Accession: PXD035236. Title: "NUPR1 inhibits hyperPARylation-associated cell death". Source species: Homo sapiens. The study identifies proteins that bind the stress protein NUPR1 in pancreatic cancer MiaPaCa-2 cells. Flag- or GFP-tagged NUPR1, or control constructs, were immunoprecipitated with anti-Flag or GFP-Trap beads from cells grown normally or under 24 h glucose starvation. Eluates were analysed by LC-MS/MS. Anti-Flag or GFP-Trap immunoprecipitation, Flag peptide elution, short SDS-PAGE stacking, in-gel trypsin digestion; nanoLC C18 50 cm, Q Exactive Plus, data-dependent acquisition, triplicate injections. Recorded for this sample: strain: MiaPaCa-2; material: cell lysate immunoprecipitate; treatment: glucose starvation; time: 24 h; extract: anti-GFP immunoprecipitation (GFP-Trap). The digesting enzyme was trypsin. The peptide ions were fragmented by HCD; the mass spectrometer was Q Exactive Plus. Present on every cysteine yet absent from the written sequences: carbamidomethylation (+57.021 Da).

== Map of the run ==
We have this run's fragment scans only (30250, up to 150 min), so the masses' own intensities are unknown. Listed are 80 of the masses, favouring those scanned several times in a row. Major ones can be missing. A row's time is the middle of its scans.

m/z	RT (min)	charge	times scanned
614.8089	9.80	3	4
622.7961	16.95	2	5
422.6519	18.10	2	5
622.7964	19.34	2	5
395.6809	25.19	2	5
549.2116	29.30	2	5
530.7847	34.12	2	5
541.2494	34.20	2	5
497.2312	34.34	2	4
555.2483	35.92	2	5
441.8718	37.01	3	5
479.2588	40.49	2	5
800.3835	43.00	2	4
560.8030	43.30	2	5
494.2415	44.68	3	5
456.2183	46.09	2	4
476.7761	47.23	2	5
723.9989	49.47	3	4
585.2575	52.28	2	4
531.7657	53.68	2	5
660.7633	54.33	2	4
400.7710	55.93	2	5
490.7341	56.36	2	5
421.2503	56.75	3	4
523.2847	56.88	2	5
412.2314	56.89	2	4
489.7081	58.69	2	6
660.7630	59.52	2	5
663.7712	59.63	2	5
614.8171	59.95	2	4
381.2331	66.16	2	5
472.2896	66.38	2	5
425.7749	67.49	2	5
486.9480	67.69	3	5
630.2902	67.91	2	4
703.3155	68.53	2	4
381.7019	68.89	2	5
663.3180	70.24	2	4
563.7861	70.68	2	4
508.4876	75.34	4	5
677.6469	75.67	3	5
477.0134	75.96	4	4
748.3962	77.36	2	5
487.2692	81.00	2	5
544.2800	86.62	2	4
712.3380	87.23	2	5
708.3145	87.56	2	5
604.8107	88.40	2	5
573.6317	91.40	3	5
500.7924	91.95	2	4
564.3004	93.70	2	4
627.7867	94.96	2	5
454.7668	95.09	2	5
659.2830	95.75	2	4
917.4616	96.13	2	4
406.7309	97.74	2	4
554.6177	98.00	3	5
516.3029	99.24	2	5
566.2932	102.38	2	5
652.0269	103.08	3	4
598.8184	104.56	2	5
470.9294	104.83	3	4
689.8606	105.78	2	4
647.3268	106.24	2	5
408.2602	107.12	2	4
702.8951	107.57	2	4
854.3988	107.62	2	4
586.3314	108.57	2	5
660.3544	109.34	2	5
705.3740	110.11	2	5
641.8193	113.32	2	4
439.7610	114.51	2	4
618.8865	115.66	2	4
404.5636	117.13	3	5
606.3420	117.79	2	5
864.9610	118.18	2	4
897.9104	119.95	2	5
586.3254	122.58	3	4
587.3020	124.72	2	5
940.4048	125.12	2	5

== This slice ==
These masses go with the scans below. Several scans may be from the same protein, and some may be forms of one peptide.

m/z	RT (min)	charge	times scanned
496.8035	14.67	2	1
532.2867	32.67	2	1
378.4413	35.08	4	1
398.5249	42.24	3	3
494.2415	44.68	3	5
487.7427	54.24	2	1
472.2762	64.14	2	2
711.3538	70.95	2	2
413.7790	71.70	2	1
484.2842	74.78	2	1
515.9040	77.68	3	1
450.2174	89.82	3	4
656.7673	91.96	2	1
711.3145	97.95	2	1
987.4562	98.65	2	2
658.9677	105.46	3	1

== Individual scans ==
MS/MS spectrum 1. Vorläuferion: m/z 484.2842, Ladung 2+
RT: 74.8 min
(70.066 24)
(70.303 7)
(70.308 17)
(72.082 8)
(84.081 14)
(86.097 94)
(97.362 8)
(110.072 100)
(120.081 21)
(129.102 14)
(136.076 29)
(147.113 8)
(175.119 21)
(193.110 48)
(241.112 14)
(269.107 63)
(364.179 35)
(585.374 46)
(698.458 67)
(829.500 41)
Likeliest peptide: not identified

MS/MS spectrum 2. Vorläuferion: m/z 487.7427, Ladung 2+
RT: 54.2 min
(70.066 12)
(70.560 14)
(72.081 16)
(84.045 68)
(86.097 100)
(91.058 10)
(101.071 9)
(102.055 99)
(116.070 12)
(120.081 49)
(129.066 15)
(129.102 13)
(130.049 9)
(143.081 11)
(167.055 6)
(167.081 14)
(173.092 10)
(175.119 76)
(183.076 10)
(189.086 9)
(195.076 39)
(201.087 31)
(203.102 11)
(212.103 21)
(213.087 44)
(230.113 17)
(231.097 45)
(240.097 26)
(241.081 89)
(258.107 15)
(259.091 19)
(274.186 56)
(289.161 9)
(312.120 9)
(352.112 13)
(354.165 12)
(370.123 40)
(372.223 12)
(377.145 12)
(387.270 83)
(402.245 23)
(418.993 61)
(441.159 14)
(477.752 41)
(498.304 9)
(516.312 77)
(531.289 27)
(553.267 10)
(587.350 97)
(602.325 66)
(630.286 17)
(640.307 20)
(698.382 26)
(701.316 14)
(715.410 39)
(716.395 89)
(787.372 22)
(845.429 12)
Likeliest peptide: EEEAELVR
Confidence in the match: confident
Protein: Alpha-ketoglutarate-dependent dioxygenase alkB homolog 4 (ALKBH4, Q9NXW9)
Marked peaks:
175.12	y1
274.19	y2
387.27	y3
516.31	y4
587.35	y5
716.40	y6
845.43	y7
259.09	b2
498.30	y4-H2O
698.38	y6-H2O
241.08	b2-H2O
370.12	b3-H2O
441.16	b4-H2O
102.06	a1
231.10	a2
173.09	int. EA-CO
183.08	int. EA-H2O
201.09	int. EA
72.08	Imm-V
84.05	Imm-E-H2O
86.10	Imm-L/I

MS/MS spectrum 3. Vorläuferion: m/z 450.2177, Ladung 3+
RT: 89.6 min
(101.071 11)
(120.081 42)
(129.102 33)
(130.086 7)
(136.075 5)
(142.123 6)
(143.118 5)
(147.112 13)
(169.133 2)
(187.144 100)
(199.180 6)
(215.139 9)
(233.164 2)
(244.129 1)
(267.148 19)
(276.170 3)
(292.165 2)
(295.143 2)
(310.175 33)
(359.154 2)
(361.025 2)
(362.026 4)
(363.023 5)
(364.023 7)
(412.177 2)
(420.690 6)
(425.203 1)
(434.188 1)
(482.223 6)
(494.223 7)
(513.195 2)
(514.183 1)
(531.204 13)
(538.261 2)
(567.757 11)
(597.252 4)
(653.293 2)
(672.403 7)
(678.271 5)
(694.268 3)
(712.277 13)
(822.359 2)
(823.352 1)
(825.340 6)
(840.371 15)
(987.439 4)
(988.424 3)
Likeliest peptide: TIFFKDDGN(deam)YK
Confidence in the match: confident
Protein: Green fluorescent protein (GFP, P42212, Aequorea victoria)
Marked peaks:
147.11	y1
310.18	y2
425.20	y3
482.22	y4
597.25	y5
712.28	y6
840.37	y7
420.69	y7 2+
987.44	y8
494.22	y8 2+
567.76	y9 2+
215.14	b2
129.10	y1-H2O
130.09	y1-NH3
292.17	y2-H2O
694.27	y6-H2O
822.36	y7-H2O
823.35	y7-NH3
412.18	y7-NH3 2+
187.14	a2
244.13	int. KD
267.15	int. FF-CO
276.17	int. FK
295.14	int. FF
359.15	int. KDD
538.26	int. FFKD
120.08	Imm-F
136.08	Imm-Y

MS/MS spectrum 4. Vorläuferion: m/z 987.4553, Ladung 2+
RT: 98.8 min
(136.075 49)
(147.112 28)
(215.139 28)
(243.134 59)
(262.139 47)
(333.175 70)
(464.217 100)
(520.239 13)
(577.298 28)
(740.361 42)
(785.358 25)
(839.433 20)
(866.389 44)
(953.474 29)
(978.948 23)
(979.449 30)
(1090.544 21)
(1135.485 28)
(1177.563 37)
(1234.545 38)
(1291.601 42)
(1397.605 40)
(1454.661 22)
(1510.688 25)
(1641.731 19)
Likeliest peptide: LEYNYNSHNVYIMADK
Confidence in the match: confident
Protein: Green fluorescent protein (GFP, P42212, Aequorea victoria)
Marked peaks:
147.11	y1
262.14	y2
333.18	y3
464.22	y4
577.30	y5
740.36	y6
839.43	y7
953.47	y8
1177.56	y10
1291.60	y11
1454.66	y12
866.39	y14 2+
243.13	b2
520.24	b4
1135.49	b9
1234.55	b10
1397.61	b11
1510.69	b12
1641.73	b13
215.14	a2
978.95	prec-NH3 2+
136.08	Imm-Y
979.45	prec-NH3 2+ isotope

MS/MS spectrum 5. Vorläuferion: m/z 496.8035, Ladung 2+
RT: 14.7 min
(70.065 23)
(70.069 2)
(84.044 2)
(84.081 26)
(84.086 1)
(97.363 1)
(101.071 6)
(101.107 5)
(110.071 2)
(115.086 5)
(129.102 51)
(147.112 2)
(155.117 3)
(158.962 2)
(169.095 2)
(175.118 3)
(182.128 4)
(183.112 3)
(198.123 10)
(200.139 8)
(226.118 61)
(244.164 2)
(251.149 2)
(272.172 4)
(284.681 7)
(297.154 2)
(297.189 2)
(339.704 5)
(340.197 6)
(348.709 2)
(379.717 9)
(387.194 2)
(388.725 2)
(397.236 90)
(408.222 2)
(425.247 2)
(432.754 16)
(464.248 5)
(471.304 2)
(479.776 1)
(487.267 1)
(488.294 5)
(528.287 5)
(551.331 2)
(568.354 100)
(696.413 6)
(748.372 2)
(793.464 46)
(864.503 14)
Likeliest peptide: KAPQPAKPR
Confidence in the match: confident
Protein: Protein deacetylase HDAC6 (HDAC6, Q9UBN7)
Marked peaks:
175.12	y1
272.17	y2
471.30	y4
568.35	y5
284.68	y5 2+
696.41	y6
348.71	y6 2+
793.46	y7
397.24	y7 2+
864.50	y8
432.75	y8 2+
200.14	b2
297.19	b3
425.25	b4
551.33	y5-NH3
340.20	y6-NH3 2+
388.73	y7-NH3 2+
182.13	b2-H2O
183.11	b2-NH3
408.22	b4-NH3
101.11	a1
169.10	int. AP
198.12	int. PQ-CO
226.12	int. PQ
297.15	int. APQ
70.07	Imm-P
84.04	Imm-Q-NH3
84.08	Imm-K-NH3
101.07	Imm-Q

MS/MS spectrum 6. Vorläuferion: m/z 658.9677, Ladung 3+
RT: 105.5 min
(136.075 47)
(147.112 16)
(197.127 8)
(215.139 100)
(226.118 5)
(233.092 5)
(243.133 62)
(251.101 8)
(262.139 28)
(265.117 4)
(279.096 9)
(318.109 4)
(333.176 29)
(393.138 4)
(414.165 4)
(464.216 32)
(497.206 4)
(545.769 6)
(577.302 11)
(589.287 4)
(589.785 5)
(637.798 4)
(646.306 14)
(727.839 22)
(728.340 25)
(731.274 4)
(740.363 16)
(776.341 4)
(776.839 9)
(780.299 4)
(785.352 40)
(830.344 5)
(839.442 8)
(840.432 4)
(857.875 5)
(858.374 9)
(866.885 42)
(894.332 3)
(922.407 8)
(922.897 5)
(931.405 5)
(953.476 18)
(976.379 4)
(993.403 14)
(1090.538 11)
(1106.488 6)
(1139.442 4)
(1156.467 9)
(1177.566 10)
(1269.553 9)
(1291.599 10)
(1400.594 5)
Against scan 4, the neutral mass is about 0.99 Da heavier. The peaks in common include scan 4's y2, y3, y4, y5, y6, y8, y10 and y11. Shifted by that mass, divided by the ion's charge: that scan's y14 2+ to 866.89.
Likeliest peptide: LEYN(deam)YNSHNVYIMADK
Confidence in the match: confident
Protein: Green fluorescent protein (GFP, P42212, Aequorea victoria)
Marked peaks:
147.11	y1
262.14	y2
333.18	y3
464.22	y4
577.30	y5
740.36	y6
953.48	y8
1090.54	y9
545.77	y9 2+
1177.57	y10
589.29	y10 2+
1291.60	y11
646.31	y11 2+
727.84	y12 2+
785.35	y13 2+
866.89	y14 2+
931.41	y15 2+
243.13	b2
637.80	y11-NH3 2+
776.34	y13-H2O 2+
776.84	y13-NH3 2+
857.88	y14-H2O 2+
858.37	y14-NH3 2+
922.41	y15-H2O 2+
922.90	y15-NH3 2+
215.14	a2
251.10	int. YN(deam)-CO
279.10	int. YN(deam)
318.11	int. MAD
393.14	int. N(deam)YN
136.08	Imm-Y
589.79	y10 2+ isotope
728.34	y12 2+ isotope

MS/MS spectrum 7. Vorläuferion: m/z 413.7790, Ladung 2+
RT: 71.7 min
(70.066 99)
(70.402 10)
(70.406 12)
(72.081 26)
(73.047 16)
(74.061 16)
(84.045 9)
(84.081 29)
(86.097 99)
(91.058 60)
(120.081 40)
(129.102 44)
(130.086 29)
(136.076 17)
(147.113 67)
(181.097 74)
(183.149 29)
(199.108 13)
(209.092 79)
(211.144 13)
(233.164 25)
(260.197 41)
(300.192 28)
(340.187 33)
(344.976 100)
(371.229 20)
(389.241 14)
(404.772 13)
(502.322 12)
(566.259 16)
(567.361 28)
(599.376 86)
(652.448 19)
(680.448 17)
Likeliest peptide: unassigned

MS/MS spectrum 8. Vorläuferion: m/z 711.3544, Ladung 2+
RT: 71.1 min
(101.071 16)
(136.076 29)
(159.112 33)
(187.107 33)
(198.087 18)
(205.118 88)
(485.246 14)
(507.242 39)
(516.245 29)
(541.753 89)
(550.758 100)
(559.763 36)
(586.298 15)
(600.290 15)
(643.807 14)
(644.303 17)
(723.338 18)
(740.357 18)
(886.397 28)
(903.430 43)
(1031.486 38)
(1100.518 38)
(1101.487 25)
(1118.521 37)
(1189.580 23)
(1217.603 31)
Likeliest peptide: QAERPASYQSVSV
Confidence in the match: confident
Protein: Serine racemase (SRR, Q9GZT4)
Marked peaks:
205.12	y2
485.25	b4
903.43	b8
1031.49	b9
516.25	b9 2+
1118.52	b10
559.76	b10 2+
187.11	y2-H2O
723.34	b7-NH3
886.40	b8-NH3
507.24	b9-H2O 2+
1100.52	b10-H2O
1101.49	b10-NH3
550.76	b10-H2O 2+
600.29	b11-H2O 2+
643.81	b12-H2O 2+
644.30	b12-NH3 2+
101.07	a1
136.08	Imm-Y

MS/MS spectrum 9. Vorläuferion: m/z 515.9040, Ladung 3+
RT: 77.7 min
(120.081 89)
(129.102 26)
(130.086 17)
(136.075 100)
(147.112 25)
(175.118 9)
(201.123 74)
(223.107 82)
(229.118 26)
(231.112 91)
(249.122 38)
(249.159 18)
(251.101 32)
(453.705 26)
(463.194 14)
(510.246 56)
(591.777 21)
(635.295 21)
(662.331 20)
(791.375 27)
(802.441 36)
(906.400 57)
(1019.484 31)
Likeliest peptide: EFSYLDEEEKEK
Confidence in the match: confident
Protein: DnaJ homolog subfamily C member 2 (DNAJC2, Q99543)
Marked peaks:
147.11	y1
662.33	y5
791.38	y6
906.40	y7
453.71	y7 2+
1019.48	y8
510.25	y8 2+
591.78	y9 2+
635.30	y10 2+
129.10	y1-H2O
130.09	y1-NH3
249.12	a2
201.12	int. LD-CO
223.11	int. SY-CO
229.12	int. LD
251.10	int. SY
120.08	Imm-F
136.08	Imm-Y

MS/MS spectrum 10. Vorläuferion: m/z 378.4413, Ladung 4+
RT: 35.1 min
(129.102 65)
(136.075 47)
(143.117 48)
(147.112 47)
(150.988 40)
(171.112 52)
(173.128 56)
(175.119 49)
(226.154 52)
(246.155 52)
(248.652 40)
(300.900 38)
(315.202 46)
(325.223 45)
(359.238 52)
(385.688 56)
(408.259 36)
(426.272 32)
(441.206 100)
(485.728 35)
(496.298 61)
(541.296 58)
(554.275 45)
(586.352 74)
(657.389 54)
Likeliest peptide: KPVTDAENCHLAR
Confidence in the match: confident
Protein: Serotransferrin (TF, Q29443, Bos taurus), a common contaminant
Marked peaks:
175.12	y1
246.16	y2
359.24	y3
496.30	y4
248.65	y4 2+
385.69	y6 2+
485.73	y8 2+
226.15	b2
325.22	b3
426.27	b4
541.30	b5
441.21	y7-H2O 2+
408.26	b4-H2O

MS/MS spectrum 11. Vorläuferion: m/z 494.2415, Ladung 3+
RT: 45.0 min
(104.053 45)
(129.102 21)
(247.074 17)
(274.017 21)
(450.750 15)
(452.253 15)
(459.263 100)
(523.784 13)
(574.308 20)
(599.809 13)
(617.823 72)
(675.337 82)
Likeliest peptide: MDSPFLELWQSK
Confidence in the match: fairly confident
Protein: Mechanosensitive cation channel TMEM63A (TMEM63A, O94886)
Marked peaks:
452.25	y7 2+
574.31	y9 2+
617.82	y10 2+
675.34	y11 2+
247.07	b2
129.10	y1-H2O
104.05	Imm-M

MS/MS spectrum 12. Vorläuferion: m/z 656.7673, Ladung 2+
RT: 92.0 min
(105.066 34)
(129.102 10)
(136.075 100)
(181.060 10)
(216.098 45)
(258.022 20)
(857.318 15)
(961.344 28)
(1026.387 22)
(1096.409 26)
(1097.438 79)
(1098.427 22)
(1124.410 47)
Likeliest peptide: SQASADEYSYVA with a sodium ion in place of a proton (+21.982 Da); the site is not settled
Confidence in the match: tentative
Protein: Cullin-2 (CUL2, Q13617), if the peptide is right
Marked peaks:
1026.39	y9
1097.44	y10
216.10	b2
961.34	b9
1124.41	b10
1096.41	a10
136.08	Imm-Y

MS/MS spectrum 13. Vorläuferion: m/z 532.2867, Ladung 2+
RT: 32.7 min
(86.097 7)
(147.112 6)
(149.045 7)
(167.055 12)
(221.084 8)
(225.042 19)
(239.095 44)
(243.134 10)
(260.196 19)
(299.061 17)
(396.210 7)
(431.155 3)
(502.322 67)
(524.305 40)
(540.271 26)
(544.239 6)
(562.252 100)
Likeliest peptide: FGVEELELK
Confidence in the match: fairly confident
Protein: Protocadherin gamma-A2 (PCDHGA2, Q9Y5H1)
Marked peaks:
147.11	y1
260.20	y2
502.32	y4
562.25	b5
544.24	b5-H2O
243.13	int. EL
86.10	Imm-L/I

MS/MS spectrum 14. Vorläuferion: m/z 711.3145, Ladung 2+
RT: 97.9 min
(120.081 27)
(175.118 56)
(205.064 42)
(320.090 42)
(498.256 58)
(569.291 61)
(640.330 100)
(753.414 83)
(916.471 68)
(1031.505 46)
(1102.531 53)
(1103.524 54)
Likeliest peptide: M(ox)GDADYLAAWHR
Confidence in the match: confident
Protein: Protein deacetylase HDAC6 (HDAC6, Q9UBN7)
Marked peaks:
175.12	y1
498.26	y3
569.29	y4
640.33	y5
753.41	y6
916.47	y7
1031.51	y8
1102.53	y9
205.06	b2
320.09	b3

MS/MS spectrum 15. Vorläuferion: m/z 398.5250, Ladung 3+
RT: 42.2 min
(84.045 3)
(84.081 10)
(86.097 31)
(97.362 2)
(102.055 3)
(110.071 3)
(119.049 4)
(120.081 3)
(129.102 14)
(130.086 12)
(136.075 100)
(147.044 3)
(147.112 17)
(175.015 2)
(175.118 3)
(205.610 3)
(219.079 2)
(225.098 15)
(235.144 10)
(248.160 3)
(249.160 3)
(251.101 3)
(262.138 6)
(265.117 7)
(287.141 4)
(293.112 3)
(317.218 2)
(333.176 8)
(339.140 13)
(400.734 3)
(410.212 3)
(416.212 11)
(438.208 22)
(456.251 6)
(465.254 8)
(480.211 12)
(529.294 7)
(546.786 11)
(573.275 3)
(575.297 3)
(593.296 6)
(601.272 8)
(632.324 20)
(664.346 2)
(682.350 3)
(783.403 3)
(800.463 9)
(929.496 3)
Compared with scan 4, the neutral mass is about 780.34 Da lighter. Shared peaks include scan 4's y1, y2 and y3.
Likeliest peptide: SHNVYIM(ox)ADK
Confidence in the match: confident
Protein: Green fluorescent protein (GFP, P42212, Aequorea victoria)
Marked peaks:
147.11	y1
262.14	y2
333.18	y3
480.21	y4
593.30	y5
225.10	b2
339.14	b3
438.21	b4
601.27	b5
129.10	y1-H2O
130.09	y1-NH3
416.21	y4-CH4SO
529.29	y5-CH4SO
410.21	a4
573.28	a5
219.08	int. M(ox)A
84.08	Imm-K-NH3
86.10	Imm-L/I
110.07	Imm-H
136.08	Imm-Y

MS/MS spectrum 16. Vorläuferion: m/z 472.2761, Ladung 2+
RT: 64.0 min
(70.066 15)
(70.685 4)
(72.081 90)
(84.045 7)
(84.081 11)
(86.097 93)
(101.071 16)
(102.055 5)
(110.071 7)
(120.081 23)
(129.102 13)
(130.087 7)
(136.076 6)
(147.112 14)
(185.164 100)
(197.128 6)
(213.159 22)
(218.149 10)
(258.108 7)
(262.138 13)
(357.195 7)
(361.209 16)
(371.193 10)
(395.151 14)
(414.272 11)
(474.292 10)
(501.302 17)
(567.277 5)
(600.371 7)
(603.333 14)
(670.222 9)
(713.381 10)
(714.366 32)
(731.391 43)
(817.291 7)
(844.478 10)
Likeliest peptide: VIQEIVDK
Confidence in the match: confident
Protein: RNA-binding protein FXR1 (FXR1, P51114) (or a close relative)
Marked peaks:
147.11	y1
262.14	y2
361.21	y3
474.29	y4
603.33	y5
731.39	y6
844.48	y7
213.16	b2
129.10	y1-H2O
130.09	y1-NH3
713.38	y6-H2O
714.37	y6-NH3
357.20	y6-H2O 2+
185.16	a2
258.11	int. QE
371.19	int. IQE
72.08	Imm-V
84.05	Imm-E-H2O
84.08	Imm-K-NH3
86.10	Imm-L/I
101.07	Imm-Q
102.06	Imm-E

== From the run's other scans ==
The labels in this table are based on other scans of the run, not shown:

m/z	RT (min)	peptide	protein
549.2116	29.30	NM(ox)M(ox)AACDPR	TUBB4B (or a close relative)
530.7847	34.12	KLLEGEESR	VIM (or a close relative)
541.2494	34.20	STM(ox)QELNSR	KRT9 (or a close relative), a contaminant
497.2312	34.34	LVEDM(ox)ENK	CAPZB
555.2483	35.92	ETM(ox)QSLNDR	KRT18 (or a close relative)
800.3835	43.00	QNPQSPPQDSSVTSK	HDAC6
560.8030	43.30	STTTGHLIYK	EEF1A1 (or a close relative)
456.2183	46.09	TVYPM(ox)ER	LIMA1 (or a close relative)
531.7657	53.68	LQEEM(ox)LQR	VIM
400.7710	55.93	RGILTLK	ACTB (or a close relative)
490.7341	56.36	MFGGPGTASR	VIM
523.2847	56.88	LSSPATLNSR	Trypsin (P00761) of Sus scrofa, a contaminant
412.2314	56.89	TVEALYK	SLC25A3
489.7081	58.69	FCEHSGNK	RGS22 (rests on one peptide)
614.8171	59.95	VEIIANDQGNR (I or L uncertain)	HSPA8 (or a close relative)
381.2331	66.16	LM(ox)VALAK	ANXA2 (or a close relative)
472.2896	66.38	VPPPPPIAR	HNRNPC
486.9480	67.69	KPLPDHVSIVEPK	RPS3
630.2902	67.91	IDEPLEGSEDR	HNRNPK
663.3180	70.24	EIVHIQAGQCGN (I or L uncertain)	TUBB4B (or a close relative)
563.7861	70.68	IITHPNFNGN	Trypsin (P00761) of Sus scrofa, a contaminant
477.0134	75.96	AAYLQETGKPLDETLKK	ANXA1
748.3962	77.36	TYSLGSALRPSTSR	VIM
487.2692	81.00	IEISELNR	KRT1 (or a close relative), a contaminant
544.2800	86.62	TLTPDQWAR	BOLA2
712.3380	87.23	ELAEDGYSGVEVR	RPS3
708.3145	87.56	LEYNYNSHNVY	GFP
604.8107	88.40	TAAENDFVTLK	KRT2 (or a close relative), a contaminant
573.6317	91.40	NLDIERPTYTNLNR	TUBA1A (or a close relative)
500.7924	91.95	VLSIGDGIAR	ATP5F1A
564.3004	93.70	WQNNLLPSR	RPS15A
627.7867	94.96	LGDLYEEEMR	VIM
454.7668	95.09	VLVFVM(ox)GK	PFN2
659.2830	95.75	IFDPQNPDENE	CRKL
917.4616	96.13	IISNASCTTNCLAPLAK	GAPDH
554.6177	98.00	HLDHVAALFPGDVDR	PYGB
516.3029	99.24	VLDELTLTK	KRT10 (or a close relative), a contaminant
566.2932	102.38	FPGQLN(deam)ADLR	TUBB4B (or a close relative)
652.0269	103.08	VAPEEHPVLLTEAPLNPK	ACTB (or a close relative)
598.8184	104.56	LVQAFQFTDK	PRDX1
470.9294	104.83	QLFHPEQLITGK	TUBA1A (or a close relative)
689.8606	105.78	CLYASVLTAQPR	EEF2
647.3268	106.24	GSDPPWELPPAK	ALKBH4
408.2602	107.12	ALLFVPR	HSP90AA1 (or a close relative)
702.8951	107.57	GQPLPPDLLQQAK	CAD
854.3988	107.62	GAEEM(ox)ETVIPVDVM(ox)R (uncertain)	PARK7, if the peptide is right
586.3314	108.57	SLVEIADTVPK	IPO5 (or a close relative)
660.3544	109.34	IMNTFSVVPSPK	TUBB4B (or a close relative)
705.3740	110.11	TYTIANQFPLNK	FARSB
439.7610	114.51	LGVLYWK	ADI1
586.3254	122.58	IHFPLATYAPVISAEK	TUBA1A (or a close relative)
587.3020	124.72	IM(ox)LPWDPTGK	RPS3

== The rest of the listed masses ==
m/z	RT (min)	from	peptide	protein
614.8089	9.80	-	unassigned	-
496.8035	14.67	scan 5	KAPQPAKPR	HDAC6
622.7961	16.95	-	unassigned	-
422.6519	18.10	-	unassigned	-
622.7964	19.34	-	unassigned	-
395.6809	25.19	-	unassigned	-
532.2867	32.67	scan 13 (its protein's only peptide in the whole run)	FGVEELELK	PCDHGA2 (rests on one peptide)
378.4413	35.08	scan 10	KPVTDAENCHLAR	TF of Bos taurus, a contaminant
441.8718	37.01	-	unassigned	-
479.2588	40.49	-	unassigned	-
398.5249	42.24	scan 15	SHNVYIM(ox)ADK	GFP
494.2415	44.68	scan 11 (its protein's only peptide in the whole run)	MDSPFLELWQSK	TMEM63A (rests on one peptide)
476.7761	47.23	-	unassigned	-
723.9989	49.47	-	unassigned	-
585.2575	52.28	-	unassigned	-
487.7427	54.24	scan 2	EEEAELVR	ALKBH4
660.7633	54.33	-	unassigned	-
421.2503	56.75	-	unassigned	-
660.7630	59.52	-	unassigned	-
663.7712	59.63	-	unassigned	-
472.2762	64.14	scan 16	VIQEIVDK	FXR1 (or a close relative)
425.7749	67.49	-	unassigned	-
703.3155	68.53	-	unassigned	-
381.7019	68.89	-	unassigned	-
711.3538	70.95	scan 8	QAERPASYQSVSV	SRR
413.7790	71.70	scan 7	unassigned	-
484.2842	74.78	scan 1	unassigned	-
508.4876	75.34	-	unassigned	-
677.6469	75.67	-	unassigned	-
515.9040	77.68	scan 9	EFSYLDEEEKEK	DNAJC2
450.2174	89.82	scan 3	TIFFKDDGN(deam)YK	GFP
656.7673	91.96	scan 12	SQASADEYSYVA, carrying a sodium ion in place of a proton (+21.982 Da) at an undetermined site (only a guess)	CUL2, if the peptide is right
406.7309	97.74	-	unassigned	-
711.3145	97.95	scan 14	M(ox)GDADYLAAWHR	HDAC6
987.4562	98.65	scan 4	LEYNYNSHNVYIMADK	GFP
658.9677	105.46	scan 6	LEYN(deam)YNSHNVYIMADK	GFP
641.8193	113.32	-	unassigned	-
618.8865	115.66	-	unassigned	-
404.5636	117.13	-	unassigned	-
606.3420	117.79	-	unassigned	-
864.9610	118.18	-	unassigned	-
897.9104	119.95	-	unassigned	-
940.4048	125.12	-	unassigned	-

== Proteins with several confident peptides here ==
- Scans 3, 4, 6 and 15: 3 peptides of Green fluorescent protein (GFP, P42212, Aequorea victoria). These scans cover residues 97-107 and 141-156 of its 238 residues.
- Scans 5 and 14: 2 peptides of Protein deacetylase HDAC6 (HDAC6, Q9UBN7). These scans cover residues 710-721 and 854-862 of its 1215 residues.